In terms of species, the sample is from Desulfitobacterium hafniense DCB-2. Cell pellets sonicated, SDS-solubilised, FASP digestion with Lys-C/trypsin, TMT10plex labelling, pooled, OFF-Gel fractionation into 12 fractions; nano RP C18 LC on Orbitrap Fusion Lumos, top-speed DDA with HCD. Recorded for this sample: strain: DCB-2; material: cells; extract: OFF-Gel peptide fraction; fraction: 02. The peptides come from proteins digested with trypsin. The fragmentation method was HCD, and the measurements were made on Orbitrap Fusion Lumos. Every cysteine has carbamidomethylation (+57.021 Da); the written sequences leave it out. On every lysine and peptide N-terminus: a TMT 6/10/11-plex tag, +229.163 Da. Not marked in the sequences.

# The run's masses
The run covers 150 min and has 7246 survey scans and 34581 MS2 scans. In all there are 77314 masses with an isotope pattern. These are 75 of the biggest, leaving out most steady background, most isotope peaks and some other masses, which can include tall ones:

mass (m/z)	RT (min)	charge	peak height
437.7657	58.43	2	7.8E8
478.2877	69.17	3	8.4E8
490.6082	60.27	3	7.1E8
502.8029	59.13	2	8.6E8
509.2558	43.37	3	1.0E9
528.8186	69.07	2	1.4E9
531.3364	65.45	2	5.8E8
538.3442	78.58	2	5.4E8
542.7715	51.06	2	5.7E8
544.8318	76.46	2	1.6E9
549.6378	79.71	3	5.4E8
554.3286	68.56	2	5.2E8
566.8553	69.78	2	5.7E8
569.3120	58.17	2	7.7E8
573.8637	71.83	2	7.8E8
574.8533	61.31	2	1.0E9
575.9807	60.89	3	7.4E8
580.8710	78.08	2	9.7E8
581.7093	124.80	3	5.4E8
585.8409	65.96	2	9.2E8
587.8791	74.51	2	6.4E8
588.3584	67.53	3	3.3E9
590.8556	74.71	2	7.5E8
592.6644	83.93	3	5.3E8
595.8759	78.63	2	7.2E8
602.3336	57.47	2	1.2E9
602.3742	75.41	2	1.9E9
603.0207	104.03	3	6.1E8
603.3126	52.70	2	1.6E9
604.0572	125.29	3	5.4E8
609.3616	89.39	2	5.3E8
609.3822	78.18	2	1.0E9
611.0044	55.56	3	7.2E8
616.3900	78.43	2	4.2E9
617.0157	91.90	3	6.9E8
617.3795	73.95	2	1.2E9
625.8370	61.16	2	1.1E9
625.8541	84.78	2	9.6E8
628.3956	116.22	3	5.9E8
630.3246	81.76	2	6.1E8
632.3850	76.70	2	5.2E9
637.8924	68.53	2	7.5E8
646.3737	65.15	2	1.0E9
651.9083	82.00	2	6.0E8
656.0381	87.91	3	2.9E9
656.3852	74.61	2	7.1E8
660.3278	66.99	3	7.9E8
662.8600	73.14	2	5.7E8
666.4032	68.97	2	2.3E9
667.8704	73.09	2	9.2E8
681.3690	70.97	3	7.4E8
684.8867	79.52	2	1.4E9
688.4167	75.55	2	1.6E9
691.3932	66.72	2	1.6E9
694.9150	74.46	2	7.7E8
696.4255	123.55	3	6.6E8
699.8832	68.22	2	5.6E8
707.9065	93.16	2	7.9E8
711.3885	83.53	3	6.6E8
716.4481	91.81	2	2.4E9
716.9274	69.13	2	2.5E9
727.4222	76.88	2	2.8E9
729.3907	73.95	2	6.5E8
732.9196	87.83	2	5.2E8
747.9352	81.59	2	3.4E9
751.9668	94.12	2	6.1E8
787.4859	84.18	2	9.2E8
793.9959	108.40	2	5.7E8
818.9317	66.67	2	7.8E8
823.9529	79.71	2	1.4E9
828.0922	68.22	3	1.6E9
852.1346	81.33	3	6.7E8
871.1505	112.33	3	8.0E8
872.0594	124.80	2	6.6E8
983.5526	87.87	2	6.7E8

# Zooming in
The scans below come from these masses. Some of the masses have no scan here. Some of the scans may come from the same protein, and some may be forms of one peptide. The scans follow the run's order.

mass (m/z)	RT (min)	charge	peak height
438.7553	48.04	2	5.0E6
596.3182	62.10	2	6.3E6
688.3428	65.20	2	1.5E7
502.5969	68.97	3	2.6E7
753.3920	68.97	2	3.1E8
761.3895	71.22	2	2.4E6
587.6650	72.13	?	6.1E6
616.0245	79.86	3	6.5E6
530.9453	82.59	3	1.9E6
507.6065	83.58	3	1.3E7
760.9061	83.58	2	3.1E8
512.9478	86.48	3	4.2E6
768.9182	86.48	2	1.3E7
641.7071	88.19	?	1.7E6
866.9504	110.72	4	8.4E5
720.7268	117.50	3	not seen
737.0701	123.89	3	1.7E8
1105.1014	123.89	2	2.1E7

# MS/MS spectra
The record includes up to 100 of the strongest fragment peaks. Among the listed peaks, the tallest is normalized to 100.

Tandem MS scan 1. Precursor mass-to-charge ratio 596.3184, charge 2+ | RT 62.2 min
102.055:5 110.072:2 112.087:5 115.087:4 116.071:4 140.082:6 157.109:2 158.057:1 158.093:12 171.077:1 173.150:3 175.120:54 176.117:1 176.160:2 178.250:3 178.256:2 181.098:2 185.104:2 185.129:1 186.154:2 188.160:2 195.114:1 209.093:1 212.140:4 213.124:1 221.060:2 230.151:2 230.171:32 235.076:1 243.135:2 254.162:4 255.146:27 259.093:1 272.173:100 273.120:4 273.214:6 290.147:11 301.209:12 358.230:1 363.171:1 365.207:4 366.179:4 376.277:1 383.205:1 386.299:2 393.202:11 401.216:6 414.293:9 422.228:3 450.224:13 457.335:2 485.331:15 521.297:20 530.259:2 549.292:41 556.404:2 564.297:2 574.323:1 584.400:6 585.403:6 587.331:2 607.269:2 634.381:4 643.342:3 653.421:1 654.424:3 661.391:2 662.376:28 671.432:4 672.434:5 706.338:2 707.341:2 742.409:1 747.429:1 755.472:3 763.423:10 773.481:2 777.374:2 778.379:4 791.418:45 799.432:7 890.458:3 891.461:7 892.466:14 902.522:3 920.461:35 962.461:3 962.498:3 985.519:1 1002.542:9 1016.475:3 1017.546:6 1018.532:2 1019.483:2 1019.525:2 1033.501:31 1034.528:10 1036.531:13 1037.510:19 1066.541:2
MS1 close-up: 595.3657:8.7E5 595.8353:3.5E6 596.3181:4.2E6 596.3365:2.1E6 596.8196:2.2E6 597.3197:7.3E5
Peptide matches: {"M(diox)GVIEEPR": "fairly confident"}
Annotated peaks: imm. E 102.055 | imm. R-NH3 112.087 | y1-H2O 157.109 | y1-NH3 158.093 | y1 175.120 | cleaved tag 230.171 | int(IE) 243.135 | y2-H2O 254.162 | y2-NH3 255.146 | int(EE) 259.093 | y2 272.173 | a1 365.207 | y3-H2O 383.205 | b1 393.202 | y3 401.216 | a2 422.228 | b2 450.224 | a3 521.297 | y4 530.259 | b3 549.292 | a4 634.381 | y5 643.342 | b4 662.376 | y6 742.409 | a5 763.423 | b5 791.418 | y7 799.432 | a6 892.466 | b6 920.461

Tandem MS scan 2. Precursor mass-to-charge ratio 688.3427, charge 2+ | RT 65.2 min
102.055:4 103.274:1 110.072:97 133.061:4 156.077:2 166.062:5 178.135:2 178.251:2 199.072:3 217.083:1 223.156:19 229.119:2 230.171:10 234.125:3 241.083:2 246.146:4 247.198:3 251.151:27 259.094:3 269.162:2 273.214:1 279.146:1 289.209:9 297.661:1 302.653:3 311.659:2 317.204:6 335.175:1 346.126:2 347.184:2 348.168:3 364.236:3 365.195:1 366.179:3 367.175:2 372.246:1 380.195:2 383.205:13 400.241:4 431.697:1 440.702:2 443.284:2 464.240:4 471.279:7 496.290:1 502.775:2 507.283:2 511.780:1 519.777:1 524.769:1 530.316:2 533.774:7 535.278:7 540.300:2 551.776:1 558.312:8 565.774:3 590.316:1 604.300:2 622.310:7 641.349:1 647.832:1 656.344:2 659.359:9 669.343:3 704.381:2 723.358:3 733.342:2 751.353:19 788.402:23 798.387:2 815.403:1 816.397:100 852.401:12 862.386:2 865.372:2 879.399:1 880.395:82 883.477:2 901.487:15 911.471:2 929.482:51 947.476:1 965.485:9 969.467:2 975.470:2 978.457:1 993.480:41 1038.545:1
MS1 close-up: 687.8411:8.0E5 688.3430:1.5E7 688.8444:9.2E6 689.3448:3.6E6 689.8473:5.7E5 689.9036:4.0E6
Peptide matches: {"SM(ox)ASEEIHLN": "confident"}
Annotated peaks: imm. E 102.055 | imm. H 110.072 | y1 133.061 | int(SE-H2O) 199.072 | int(SE) 217.083 | int(IH-CO) 223.156 | y2-NH3 229.119 | cleaved tag 230.171 | int(EE-H2O) 241.083 | y2 246.146 | int(IH) 251.151 | int(EE) 259.094 | a1 289.209 | b1 317.204 | int(SEE) 346.126 | int(IHL) 364.236 | y3-H2O 365.195 | y3-NH3 366.179 | int(EIH) 380.195 | y3 383.205 | b2-CH4SO 400.241 | b2 464.240 | b3-CH4SO 471.279 | y4 496.290 | a3 507.283 | b3 535.278 | b4-CH4SO 558.312 | b8²⁺ 565.774 | b4-H2O 604.300 | b4 622.310 | precursor-CH4SO²⁺ 656.344 | a5 723.358 | b5-H2O 733.342 | b5 751.353 | b6-CH4SO 816.397 | a6 852.401 | b6-H2O 862.386 | b6 880.395 | b7-CH4SO 929.482 | a7 965.485 | b7-H2O 975.470 | b7 993.480

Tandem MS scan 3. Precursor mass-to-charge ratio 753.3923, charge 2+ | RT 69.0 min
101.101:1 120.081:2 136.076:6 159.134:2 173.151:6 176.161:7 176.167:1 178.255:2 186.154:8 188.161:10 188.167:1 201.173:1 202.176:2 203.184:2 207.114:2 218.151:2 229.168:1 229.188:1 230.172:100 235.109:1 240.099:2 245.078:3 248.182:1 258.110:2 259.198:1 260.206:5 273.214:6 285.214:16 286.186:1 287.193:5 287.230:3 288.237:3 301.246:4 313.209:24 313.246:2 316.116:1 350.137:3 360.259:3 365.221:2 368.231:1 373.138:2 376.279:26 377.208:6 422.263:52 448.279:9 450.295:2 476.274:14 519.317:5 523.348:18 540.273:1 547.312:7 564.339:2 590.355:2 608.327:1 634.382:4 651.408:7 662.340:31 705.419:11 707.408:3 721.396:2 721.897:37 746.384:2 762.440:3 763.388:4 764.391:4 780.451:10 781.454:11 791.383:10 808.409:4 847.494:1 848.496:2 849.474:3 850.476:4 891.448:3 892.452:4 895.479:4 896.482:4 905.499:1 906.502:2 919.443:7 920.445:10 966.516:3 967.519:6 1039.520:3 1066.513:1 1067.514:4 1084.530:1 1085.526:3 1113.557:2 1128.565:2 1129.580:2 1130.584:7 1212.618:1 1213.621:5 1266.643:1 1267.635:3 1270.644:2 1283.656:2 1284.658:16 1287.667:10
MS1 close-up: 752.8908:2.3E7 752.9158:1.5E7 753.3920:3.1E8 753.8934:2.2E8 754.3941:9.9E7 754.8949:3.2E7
Peptide matches: {"M(ox)YADEQFK": "fairly confident"}
Annotated peaks: imm. F 120.081 | imm. Y 136.076 | cleaved tag 230.172 | y1 376.279 | b1 377.208 | b2-CH4SO 476.274 | y2 523.348 | b2 540.273 | b3-CH4SO 547.312 | y3-NH3 634.382 | y3 651.408 | b4-CH4SO 662.340 | precursor-CH4SO²⁺ 721.396 | y4-H2O 762.440 | y4 780.451 | b5-CH4SO 791.383 | y5 895.479 | b6-CH4SO 919.443 | y6 966.516 | b7-CH4SO 1066.513 | y7 1129.580

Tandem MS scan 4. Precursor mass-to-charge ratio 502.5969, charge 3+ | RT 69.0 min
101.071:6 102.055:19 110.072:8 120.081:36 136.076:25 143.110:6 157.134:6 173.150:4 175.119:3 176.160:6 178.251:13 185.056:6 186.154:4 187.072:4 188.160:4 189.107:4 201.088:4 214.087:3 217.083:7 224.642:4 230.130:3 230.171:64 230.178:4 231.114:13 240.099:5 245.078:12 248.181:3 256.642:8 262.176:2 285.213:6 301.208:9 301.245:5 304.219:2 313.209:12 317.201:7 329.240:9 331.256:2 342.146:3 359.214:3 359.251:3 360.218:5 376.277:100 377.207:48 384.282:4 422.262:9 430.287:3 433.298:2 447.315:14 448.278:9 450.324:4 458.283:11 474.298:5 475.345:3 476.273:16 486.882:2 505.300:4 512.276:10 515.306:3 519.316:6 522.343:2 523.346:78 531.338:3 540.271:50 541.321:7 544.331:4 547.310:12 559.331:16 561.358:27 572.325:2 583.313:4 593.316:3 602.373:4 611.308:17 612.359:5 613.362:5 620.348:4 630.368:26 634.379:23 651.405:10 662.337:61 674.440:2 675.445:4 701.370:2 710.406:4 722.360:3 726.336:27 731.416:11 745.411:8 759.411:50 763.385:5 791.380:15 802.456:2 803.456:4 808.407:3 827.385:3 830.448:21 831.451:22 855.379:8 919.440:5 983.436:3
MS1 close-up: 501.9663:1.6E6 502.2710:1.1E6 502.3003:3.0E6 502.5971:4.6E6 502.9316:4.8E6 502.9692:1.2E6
Same neutral mass as scan 3, in a different charge state and at about the same time. The peaks in common include that scan's b1, b2, y1, y2 and y3.
Peptide matches: {"M(ox)YADEQFK": "confident"}
Annotated peaks: imm. Q 101.071 | imm. E 102.055 | imm. F 120.081 | imm. Y 136.076 | cleaved tag 230.171 | y2²⁺ 262.176 | y1-NH3 359.251 | y1 376.277 | b1 377.207 | b2-CH4SO 476.273 | a2 512.276 | y2 523.346 | b2 540.271 | b3-CH4SO 547.310 | a3 583.313 | b3 611.308 | y3-NH3 634.379 | y3 651.405 | b4-CH4SO 662.337 | b4 726.336 | b5-CH4SO 791.380 | a5 827.385 | b5 855.379 | b6-CH4SO 919.440 | b6 983.436

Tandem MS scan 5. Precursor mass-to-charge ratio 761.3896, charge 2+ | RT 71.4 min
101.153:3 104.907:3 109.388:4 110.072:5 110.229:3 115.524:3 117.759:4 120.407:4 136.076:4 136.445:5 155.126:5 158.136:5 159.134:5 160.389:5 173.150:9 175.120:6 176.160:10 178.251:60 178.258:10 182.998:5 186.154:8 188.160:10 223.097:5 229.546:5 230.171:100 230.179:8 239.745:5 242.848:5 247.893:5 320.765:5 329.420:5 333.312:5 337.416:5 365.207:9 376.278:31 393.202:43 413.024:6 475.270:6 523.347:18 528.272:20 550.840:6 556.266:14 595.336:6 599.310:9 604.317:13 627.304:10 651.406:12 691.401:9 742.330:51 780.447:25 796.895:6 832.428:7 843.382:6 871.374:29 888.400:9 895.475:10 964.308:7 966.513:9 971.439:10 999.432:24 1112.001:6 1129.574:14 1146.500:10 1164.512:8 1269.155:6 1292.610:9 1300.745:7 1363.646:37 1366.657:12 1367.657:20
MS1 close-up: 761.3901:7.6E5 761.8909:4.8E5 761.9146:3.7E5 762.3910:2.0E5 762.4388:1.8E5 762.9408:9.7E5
Compared with scan 3, this peptide measures about 15.99 Da heavier. Recurring here: that scan's y1, y2, y3, y4, y5, y6 and y7. Moved by the same mass: that scan's b1 to 393.202, b2 to 556.266.
Peptide matches: {"M(diox)YADEQFK": "fairly confident"}
Annotated peaks: imm. Y 136.076 | cleaved tag 230.171 | a1 365.207 | y1 376.278 | b1 393.202 | y2 523.347 | a2 528.272 | b2 556.266 | a3 599.310 | b3 627.304 | y3 651.406 | b4 742.330 | y4 780.447 | a5 843.382 | b5 871.374 | y5 895.475 | y6 966.513 | a6 971.439 | b6 999.432 | y7 1129.574 | b7 1146.500

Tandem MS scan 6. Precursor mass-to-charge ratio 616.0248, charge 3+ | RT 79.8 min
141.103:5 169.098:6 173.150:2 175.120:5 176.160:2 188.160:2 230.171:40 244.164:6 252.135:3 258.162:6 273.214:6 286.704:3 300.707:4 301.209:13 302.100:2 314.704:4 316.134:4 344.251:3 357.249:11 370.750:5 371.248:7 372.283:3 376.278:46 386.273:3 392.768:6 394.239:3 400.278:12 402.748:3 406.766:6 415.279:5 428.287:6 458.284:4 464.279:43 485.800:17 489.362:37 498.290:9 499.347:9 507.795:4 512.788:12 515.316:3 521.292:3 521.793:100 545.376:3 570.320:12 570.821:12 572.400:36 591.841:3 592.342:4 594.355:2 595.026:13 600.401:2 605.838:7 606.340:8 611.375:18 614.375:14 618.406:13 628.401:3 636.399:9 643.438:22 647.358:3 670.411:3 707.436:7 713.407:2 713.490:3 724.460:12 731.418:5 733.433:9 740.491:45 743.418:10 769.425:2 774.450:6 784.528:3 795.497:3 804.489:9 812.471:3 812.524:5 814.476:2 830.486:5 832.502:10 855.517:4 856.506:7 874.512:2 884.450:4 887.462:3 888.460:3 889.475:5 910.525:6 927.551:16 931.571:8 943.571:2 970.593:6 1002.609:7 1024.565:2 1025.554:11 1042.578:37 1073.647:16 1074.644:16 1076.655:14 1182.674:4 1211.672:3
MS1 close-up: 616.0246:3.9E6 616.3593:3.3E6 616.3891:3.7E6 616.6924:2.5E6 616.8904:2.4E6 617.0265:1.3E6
Peptide matches: {"RELLADDPAM(ox)LK": "confident"}
Annotated peaks: int(PA-CO) 141.103 | int(PA) 169.098 | cleaved tag 230.171 | b2²⁺ 258.162 | int(ADD) 302.100 | b3²⁺ 314.704 | int(PAM(ox)) 316.134 | y5-CH4SO²⁺ 370.750 | b4²⁺ 371.248 | y1 376.278 | b1 386.273 | y5-NH3²⁺ 394.239 | y5²⁺ 402.748 | b5²⁺ 406.766 | b6²⁺ 464.279 | y2 489.362 | b2-NH3 498.290 | b7-H2O²⁺ 512.788 | b2 515.316 | b7²⁺ 521.793 | b8²⁺ 570.320 | b8²⁺ iso1 570.821 | y3-CH4SO 572.400 | a3 600.401 | b9²⁺ 605.838 | b9²⁺ iso1 606.340 | b3-NH3 611.375 | b3 628.401 | y3 636.399 | y4-CH4SO 643.438 | y4 707.436 | b4-NH3 724.460 | y5-CH4SO 740.491 | a5 784.528 | b5-NH3 795.497 | y5 804.489 | b5 812.524 | y6-CH4SO 855.517 | b6-NH3 910.525 | b6 927.551 | b7-H2O 1024.565 | b7-NH3 1025.554 | b7 1042.578

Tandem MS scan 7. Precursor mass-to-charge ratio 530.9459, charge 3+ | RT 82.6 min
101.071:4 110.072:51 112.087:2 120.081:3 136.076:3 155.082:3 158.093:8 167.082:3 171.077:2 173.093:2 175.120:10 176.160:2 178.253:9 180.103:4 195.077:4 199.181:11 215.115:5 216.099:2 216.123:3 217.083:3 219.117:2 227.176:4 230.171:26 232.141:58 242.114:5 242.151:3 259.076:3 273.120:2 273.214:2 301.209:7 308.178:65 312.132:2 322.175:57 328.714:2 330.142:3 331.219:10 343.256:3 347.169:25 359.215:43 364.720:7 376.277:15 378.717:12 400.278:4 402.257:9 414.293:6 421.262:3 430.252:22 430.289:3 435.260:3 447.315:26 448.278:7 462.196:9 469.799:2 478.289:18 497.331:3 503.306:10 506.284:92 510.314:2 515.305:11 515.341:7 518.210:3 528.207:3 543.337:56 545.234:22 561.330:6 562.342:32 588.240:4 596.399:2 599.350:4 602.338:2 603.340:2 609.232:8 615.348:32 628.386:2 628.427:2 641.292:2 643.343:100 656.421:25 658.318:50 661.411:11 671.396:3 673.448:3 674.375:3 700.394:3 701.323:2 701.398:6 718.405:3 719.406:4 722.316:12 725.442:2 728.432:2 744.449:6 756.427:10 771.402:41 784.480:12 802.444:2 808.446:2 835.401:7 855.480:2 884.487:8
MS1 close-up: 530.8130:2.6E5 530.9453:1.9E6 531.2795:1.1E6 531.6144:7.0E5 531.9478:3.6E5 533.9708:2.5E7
Peptide matches: {"EFHIILM(ox)DN(deam)GR": "confident"}
Annotated peaks: imm. H 110.072 | imm. R-NH3 112.087 | imm. F 120.081 | y1-NH3 158.093 | y1 175.120 | int(II-CO) 199.181 | y2-NH3 215.115 | int(II) 227.176 | cleaved tag 230.171 | y2 232.141 | b3²⁺ 322.175 | y3-NH3 330.142 | a1 331.219 | y3 347.169 | b1 359.215 | b4²⁺ 378.717 | b5²⁺ 435.260 | y4 462.196 | a2 478.289 | b2 506.284 | y5-CH4SO 545.234 | y5 609.232 | a3 615.348 | b3 643.343 | y6-CH4SO 658.318 | y6 722.316 | a4 728.432 | b4 756.427 | y7-CH4SO 771.402 | y7 835.401 | y8-CH4SO 884.487

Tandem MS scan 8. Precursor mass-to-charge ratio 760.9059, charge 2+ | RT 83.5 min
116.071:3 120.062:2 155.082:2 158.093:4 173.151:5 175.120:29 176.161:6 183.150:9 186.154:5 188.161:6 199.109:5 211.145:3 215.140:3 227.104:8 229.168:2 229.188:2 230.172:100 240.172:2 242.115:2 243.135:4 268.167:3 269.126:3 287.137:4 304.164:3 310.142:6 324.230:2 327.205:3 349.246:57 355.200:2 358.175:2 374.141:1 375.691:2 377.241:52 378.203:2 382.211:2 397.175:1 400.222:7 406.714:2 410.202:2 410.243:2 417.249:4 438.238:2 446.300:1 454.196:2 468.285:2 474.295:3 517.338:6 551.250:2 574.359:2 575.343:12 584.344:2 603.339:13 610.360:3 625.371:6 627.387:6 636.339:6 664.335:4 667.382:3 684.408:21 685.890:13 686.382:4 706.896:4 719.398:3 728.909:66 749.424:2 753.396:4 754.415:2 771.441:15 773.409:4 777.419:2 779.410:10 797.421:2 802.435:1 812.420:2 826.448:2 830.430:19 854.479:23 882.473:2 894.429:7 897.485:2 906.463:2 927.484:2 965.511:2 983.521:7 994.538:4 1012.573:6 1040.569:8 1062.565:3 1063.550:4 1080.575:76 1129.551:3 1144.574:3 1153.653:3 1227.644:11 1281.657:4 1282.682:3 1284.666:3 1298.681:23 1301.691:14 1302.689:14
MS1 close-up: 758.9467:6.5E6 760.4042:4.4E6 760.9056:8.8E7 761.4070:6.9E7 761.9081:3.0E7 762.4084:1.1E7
Peptide matches: {"FPEM(ox)SGPILER": "confident"}
Annotated peaks: y1-NH3 158.093 | y1 175.120 | cleaved tag 230.172 | int(SGP) 242.115 | int(GPI) 268.167 | y2-NH3 287.137 | y2 304.164 | int(PIL) 324.230 | a1 349.246 | int(SGPI) 355.200 | int(PEM(ox)) 374.141 | b1 377.241 | y3-NH3 400.222 | y3 417.249 | a2 446.300 | b2 474.295 | a3 575.343 | b3 603.339 | y5-NH3 610.360 | y5 627.387 | y6-NH3 667.382 | y6 684.408 | precursor-CH4SO²⁺ 728.909 | y7-NH3 754.415 | y7 771.441 | b5-CH4SO 773.409 | b6-CH4SO 830.430 | y8-CH4SO 854.479 | b6 894.429 | b7-CH4SO 927.484 | y9-CH4SO 983.521 | b8-CH4SO 1040.569 | y10-CH4SO 1080.575 | y10 1144.574 | b9-CH4SO 1153.653

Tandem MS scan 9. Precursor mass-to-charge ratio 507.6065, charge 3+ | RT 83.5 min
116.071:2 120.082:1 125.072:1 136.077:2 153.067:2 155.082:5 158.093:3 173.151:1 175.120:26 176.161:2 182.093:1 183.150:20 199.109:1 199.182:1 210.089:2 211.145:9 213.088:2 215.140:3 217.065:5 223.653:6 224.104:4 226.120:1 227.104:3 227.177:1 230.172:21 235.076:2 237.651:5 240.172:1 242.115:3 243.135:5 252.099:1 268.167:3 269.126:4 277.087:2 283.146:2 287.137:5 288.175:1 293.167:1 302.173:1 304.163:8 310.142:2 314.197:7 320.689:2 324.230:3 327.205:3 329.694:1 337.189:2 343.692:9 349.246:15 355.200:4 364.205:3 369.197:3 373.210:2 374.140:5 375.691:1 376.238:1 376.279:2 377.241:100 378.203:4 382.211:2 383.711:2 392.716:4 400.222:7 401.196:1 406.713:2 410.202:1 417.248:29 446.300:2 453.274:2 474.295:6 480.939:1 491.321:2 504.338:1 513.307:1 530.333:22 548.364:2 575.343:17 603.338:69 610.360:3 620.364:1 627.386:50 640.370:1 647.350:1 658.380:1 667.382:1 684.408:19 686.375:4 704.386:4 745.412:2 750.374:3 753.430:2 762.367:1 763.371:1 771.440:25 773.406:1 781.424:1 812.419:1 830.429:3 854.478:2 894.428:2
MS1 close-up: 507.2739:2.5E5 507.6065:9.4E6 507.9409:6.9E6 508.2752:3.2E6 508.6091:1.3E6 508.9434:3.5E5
Same neutral mass as scan 8, at another charge and at about the same time. Recurring here: that scan's b3, b6, y1, y2, y3, y5, y6 and y7.
Peptide matches: {"FPEM(ox)SGPILER": "confident"}
Annotated peaks: imm. F 120.082 | int(GP) 155.082 | y1-NH3 158.093 | y1 175.120 | int(PI-CO) 183.150 | int(PE-CO) 199.109 | int(IL-CO) 199.182 | int(PI) 211.145 | int(LE-CO) 215.140 | int(M(ox)S-H2O) 217.065 | int(SGP-H2O) 224.104 | int(PE) 227.104 | int(IL) 227.177 | cleaved tag 230.172 | int(M(ox)S) 235.076 | int(SGP) 242.115 | int(LE) 243.135 | int(GPI) 268.167 | int(EM(ox)) 277.087 | y2-NH3 287.137 | y2 304.163 | y5²⁺ 314.197 | int(PIL) 324.230 | a1 349.246 | int(SGPI) 355.200 | int(PEM(ox)) 374.140 | b1 377.241 | y3-NH3 400.222 | y3 417.248 | a2 446.300 | int(PILE) 453.274 | b2 474.295 | y4-NH3 513.307 | y4 530.333 | a3 575.343 | b3 603.338 | y5-NH3 610.360 | y5 627.386 | y6-NH3 667.382 | y6 684.408 | b4-CH4SO 686.375 | b4 750.374 | y7-H2O 753.430 | y7 771.440 | b5-CH4SO 773.406 | b6-CH4SO 830.429 | y8-CH4SO 854.478 | b6 894.428

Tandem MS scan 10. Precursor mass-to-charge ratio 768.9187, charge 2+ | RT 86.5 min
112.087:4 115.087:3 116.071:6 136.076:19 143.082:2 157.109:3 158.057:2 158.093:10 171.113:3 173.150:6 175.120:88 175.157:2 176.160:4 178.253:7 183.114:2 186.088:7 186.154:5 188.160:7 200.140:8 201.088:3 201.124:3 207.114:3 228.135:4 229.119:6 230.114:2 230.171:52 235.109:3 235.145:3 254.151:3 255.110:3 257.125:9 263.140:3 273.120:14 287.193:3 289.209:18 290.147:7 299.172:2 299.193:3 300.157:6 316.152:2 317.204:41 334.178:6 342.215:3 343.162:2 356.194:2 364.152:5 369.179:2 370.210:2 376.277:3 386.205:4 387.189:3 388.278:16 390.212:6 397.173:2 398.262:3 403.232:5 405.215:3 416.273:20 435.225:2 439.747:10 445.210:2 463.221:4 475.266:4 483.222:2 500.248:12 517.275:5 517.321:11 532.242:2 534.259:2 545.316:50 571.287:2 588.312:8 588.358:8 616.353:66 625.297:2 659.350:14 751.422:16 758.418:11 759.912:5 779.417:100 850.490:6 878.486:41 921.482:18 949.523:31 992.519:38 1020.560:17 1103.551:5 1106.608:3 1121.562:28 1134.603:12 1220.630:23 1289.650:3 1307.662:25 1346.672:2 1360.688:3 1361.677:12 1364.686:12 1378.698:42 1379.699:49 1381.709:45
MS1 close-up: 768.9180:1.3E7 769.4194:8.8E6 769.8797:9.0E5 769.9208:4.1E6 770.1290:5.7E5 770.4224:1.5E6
Peptide matches: {"SVEAYVAANIDR": "confident"}
Annotated peaks: imm. R-NH3 112.087 | int(AA-CO) 115.087 | imm. Y 136.076 | int(AA) 143.082 | y1-H2O 157.109 | y1-NH3 158.093 | int(VA) 171.113 | y1 175.120 | int(AN) 186.088 | int(NI-CO) 200.140 | int(EA) 201.088 | int(VE-CO) 201.124 | int(AY-CO) 207.114 | int(NI) 228.135 | int(VE) 229.119 | cleaved tag 230.171 | int(AY) 235.109 | int(YV-CO) 235.145 | int(AAN) 257.125 | int(YV) 263.140 | y2-NH3 273.120 | a1 289.209 | y2 290.147 | int(ANI) 299.172 | int(VEA) 300.157 | b1 317.204 | int(AYV) 334.178 | int(NID) 343.162 | int(VAAN) 356.194 | int(EAY) 364.152 | int(AANI) 370.210 | y3-NH3 386.205 | a2 388.278 | b2-H2O 398.262 | y3 403.232 | int(AYVA) 405.215 | b2 416.273 | int(VEAY) 463.221 | y4-NH3 500.248 | y4 517.275 | a3 517.321 | b3 545.316 | y5-NH3 571.287 | y5 588.312 | a4 588.358 | b4 616.353 | y6 659.350 | a5 751.422 | y7 758.418 | precursor-H2O²⁺ 759.912 | b5 779.417 | a6 850.490 | b6 878.486 | y8 921.482 | b7 949.523 | y9 992.519 | b8 1020.560 | y10-H2O 1103.551 | a9 1106.608 | y10 1121.562 | b9 1134.603 | y11 1220.630

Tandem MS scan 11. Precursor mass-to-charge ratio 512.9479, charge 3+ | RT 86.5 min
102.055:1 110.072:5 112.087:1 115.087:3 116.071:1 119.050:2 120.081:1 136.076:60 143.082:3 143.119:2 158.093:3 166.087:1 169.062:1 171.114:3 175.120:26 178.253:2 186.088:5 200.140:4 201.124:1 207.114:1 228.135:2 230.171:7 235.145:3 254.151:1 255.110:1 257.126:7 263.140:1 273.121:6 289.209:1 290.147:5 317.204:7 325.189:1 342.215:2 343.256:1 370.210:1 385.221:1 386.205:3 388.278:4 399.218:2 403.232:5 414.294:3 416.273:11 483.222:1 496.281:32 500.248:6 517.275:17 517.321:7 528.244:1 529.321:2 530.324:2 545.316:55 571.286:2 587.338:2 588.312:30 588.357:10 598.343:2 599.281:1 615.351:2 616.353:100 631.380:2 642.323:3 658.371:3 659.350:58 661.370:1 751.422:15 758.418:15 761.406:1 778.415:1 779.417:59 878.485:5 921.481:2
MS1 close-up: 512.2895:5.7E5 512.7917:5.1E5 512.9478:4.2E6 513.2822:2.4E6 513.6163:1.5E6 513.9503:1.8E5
The same neutral mass as scan 10, in a different charge state and at about the same time. The peaks in common include that scan's y1, y2, y3, y4, y5, y6, y7 and y8.
Peptide matches: {"SVEAYVAANIDR": "confident"}
Annotated peaks: imm. E 102.055 | imm. R-NH3 112.087 | int(AA-CO) 115.087 | imm. Y 136.076 | int(AA) 143.082 | int(VA-CO) 143.119 | y1-NH3 158.093 | int(VA) 171.114 | y1 175.120 | int(AN) 186.088 | int(NI-CO) 200.140 | int(NI) 228.135 | cleaved tag 230.171 | int(YV-CO) 235.145 | int(AAN) 257.126 | int(YV) 263.140 | y2-NH3 273.121 | a1 289.209 | y2 290.147 | b1 317.204 | int(AANI) 370.210 | y3-H2O 385.221 | y3-NH3 386.205 | a2 388.278 | y3 403.232 | b2 416.273 | y4-NH3 500.248 | y4 517.275 | a3 517.321 | b3 545.316 | y5-NH3 571.286 | y5 588.312 | a4 588.357 | b4-H2O 598.343 | b4 616.353 | y6-NH3 642.323 | y6 659.350 | a5 751.422 | y7 758.418 | b5-H2O 761.406 | b5 779.417 | b6 878.485 | y8 921.481

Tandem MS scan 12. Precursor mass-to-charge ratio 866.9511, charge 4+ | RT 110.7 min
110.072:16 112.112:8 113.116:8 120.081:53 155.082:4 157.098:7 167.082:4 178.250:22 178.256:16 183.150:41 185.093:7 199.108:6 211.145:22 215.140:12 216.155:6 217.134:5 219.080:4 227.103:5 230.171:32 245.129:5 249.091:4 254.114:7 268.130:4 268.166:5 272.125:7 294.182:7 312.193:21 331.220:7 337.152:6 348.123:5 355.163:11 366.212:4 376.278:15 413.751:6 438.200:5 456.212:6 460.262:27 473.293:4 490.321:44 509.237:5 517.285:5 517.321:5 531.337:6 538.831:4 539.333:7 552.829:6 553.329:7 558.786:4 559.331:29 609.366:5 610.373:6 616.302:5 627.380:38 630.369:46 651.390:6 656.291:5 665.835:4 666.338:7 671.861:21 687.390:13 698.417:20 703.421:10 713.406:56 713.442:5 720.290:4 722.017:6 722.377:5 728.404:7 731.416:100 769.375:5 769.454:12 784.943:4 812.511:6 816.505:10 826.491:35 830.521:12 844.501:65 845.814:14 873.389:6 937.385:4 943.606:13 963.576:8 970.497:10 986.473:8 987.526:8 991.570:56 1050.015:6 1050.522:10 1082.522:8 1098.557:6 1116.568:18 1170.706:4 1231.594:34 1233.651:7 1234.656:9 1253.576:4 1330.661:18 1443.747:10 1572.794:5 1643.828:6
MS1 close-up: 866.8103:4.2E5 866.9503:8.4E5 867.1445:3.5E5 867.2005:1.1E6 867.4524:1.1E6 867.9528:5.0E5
Peptide matches: none found

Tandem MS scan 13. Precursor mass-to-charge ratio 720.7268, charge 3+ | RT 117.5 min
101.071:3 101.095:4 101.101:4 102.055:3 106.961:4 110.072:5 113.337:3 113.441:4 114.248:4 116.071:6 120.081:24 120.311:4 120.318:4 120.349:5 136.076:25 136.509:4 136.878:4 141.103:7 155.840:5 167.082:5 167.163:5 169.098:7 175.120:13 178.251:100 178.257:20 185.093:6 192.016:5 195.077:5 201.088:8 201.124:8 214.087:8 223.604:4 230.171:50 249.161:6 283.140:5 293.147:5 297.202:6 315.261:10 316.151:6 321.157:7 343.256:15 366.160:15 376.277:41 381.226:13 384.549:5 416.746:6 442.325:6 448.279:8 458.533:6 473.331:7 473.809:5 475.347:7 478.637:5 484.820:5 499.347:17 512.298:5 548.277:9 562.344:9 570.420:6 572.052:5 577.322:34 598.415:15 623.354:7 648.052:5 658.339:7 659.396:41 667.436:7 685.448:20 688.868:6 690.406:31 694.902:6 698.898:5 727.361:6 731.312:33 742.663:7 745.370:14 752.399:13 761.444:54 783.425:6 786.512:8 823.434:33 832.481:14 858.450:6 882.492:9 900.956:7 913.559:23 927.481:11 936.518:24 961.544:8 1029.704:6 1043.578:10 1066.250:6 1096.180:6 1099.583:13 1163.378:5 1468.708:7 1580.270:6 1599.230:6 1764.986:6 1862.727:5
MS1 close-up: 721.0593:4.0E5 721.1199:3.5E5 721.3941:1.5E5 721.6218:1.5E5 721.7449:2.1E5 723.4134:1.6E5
Peptide matches: {"FAEIAAQTYLAESVVYR": "confident"}
Annotated peaks: imm. Q 101.071 | imm. E 102.055 | imm. F 120.081 | imm. Y 136.076 | y1 175.120 | cleaved tag 230.171 | int(ESV) 316.151 | y2-NH3 321.157 | b2 448.279 | b3 577.322 | y5 623.354 | b4 690.406 | y6 752.399 | b5 761.444 | y14-H2O²⁺ 783.425 | y7 823.434 | b6 832.481 | y8 936.518 | b8-H2O 1043.578 | y9 1099.583

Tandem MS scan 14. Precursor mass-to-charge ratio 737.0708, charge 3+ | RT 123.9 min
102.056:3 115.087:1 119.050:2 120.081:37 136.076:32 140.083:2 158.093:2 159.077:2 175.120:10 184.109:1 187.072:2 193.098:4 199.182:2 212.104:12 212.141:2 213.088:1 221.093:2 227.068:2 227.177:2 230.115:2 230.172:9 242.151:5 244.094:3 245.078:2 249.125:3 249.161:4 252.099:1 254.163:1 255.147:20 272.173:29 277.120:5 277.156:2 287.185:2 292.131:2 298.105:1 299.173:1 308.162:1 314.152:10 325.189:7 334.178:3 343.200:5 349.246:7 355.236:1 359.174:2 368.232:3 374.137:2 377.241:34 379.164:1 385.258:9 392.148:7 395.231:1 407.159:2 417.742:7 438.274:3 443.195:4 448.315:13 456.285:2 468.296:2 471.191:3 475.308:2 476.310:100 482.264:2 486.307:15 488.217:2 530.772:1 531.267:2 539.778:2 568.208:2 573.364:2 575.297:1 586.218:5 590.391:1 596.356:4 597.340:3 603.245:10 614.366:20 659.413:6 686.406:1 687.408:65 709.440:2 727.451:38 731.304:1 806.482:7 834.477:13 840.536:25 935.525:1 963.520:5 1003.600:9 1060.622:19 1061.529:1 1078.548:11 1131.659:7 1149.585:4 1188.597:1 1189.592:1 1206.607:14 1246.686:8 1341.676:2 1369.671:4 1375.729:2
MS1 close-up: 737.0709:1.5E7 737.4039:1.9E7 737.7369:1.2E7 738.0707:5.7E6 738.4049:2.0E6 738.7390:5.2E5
Peptide matches: {"FVPNFEDAGYILQTLPR": "confident"}
Annotated peaks: imm. E 102.056 | imm. F 120.081 | imm. Y 136.076 | y1-NH3 158.093 | int(DA-CO) 159.077 | y1 175.120 | int(PN-CO) 184.109 | int(DA) 187.072 | int(GY-CO) 193.098 | int(IL-CO) 199.182 | int(PN) 212.104 | int(GY) 221.093 | int(ED-H2O) 227.068 | int(IL) 227.177 | int(QT) 230.115 | cleaved tag 230.172 | int(LQ) 242.151 | int(DAG) 244.094 | int(ED) 245.078 | int(FE-CO) 249.125 | int(YI-CO) 249.161 | y2-H2O 254.163 | y2-NH3 255.147 | y2 272.173 | int(FE) 277.120 | int(YI) 277.156 | int(AGY) 292.131 | y5-NH3²⁺ 299.173 | int(LQT-H2O) 325.189 | int(GYI) 334.178 | int(LQT) 343.200 | a1 349.246 | int(ILQ) 355.236 | int(PNF) 359.174 | y3-NH3 368.232 | int(FED-H2O) 374.137 | b1 377.241 | y3 385.258 | int(FED) 392.148 | int(DAGY) 407.159 | a2 448.315 | int(ILQT) 456.285 | y4-H2O 468.296 | b2 476.310 | y4 486.307 | int(PNFE) 488.217 | b3 573.364 | y5-H2O 596.356 | y5-NH3 597.340 | int(PNFED) 603.245 | y5 614.366 | a4 659.413 | b4 687.408 | y6-H2O 709.440 | y6 727.451 | a5 806.482 | b5 834.477 | y7 840.536 | a6 935.525 | b6 963.520 | y8 1003.600 | y9 1060.622 | b7-NH3 1061.529 | b7 1078.548 | y10 1131.659 | b8 1149.585 | b9-H2O 1188.597 | b9-H2O iso1 1189.592 | b9 1206.607 | y11 1246.686 | a10 1341.676 | b10 1369.671 | y12 1375.729

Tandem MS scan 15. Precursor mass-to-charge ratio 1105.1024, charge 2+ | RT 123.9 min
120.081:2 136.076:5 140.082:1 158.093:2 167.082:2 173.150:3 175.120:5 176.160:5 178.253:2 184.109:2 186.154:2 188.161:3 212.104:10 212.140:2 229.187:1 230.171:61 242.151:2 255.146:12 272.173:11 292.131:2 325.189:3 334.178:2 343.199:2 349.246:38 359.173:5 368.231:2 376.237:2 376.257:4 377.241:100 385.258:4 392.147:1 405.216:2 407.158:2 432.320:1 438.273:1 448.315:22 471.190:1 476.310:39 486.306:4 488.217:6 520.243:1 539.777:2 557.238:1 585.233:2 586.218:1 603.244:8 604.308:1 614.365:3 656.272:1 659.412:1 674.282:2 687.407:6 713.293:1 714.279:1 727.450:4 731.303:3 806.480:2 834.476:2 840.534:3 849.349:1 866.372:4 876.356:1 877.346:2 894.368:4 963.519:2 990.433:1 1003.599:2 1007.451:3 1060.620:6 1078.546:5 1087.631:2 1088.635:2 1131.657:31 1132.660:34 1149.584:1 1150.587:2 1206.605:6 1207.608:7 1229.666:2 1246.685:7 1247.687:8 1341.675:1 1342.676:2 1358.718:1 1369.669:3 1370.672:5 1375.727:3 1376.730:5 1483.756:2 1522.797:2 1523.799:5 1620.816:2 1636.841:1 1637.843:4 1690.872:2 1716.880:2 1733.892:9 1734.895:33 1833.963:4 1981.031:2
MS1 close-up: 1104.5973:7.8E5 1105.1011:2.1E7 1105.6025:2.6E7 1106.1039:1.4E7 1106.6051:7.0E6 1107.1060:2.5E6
The same neutral mass as scan 14, at another charge and at about the same time. Recurring here: scan 14's y5, y6, y7, y8, y9, y10, y11 and y12.
Peptide matches: {"FVPNFEDAGYILQTLPR": "confident"}
Annotated peaks: imm. F 120.081 | imm. Y 136.076 | y1-NH3 158.093 | y1 175.120 | int(PN-CO) 184.109 | int(PN) 212.104 | cleaved tag 230.171 | int(LQ) 242.151 | y2-NH3 255.146 | y2 272.173 | int(AGY) 292.131 | int(LQT-H2O) 325.189 | int(GYI) 334.178 | int(LQT) 343.199 | a1 349.246 | int(PNF) 359.173 | y3-NH3 368.231 | b1 377.241 | y3 385.258 | int(FED) 392.147 | int(AGYI) 405.216 | int(DAGY) 407.158 | a2 448.315 | b2 476.310 | y4 486.306 | int(PNFE) 488.217 | int(PNFED) 603.244 | y5 614.365 | a4 659.412 | int(PNFEDA) 674.282 | b4 687.407 | y6 727.450 | a5 806.480 | b5 834.476 | y7 840.534 | b6 963.519 | y8 1003.599 | y9 1060.620 | b7 1078.546 | y10 1131.657 | y10 iso1 1132.660 | b8 1149.584 | b8 iso1 1150.587 | b9 1206.605 | b9 iso1 1207.608 | y11-NH3 1229.666 | y11 1246.685 | y11 iso1 1247.687 | a10 1341.675 | a10 iso1 1342.676 | b10 1369.669 | b10 iso1 1370.672 | y12 1375.727 | y12 iso1 1376.730 | y13 1522.797 | y14 1636.841 | y15-NH3 1716.880 | y15 1733.892

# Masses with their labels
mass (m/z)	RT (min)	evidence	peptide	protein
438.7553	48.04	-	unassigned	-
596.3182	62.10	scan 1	M(diox)GVIEEPR	4Fe-4S ferredoxin-type domain-containing protein (B8G045)
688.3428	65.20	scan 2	SM(ox)ASEEIHLN	4Fe-4S ferredoxin-type domain-containing protein (B8G045)
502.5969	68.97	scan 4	M(ox)YADEQFK	4Fe-4S ferredoxin-type domain-containing protein (B8G045)
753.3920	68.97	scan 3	M(ox)YADEQFK	4Fe-4S ferredoxin-type domain-containing protein (B8G045)
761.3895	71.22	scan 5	M(diox)YADEQFK	4Fe-4S ferredoxin-type domain-containing protein (B8G045)
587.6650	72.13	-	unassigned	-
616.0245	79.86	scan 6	RELLADDPAM(ox)LK	4Fe-4S ferredoxin-type domain-containing protein (B8G045)
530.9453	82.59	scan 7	EFHIILM(ox)DN(deam)GR	4Fe-4S ferredoxin-type domain-containing protein (B8G045)
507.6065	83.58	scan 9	FPEM(ox)SGPILER	4Fe-4S ferredoxin-type domain-containing protein (B8G045)
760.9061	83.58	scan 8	FPEM(ox)SGPILER	4Fe-4S ferredoxin-type domain-containing protein (B8G045)
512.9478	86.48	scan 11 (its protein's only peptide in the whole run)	SVEAYVAANIDR	Prepilin-type N-terminal cleavage/methylation domain-containing protein (B8FQB3) (rests on one peptide)
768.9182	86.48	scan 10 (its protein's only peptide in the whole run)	SVEAYVAANIDR	Prepilin-type N-terminal cleavage/methylation domain-containing protein (B8FQB3) (rests on one peptide)
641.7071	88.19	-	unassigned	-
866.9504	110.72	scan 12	unassigned	-
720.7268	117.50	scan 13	FAEIAAQTYLAESVVYR	Acyl-CoA dehydrogenase domain protein (B8FWN3)
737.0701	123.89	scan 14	FVPNFEDAGYILQTLPR	4Fe-4S ferredoxin-type domain-containing protein (B8G045)
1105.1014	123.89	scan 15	FVPNFEDAGYILQTLPR	4Fe-4S ferredoxin-type domain-containing protein (B8G045)

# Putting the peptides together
- Scans 1, 2, 3, 4, 5, 6, 7, 8, 9, 14 and 15: 7 peptides of 4Fe-4S ferredoxin-type domain-containing protein (Dhaf_3083, B8G045). These scans cover residues 109-118, 239-255, 286-296, 299-306, 561-572, 617-624 and 655-665 of its 717 residues.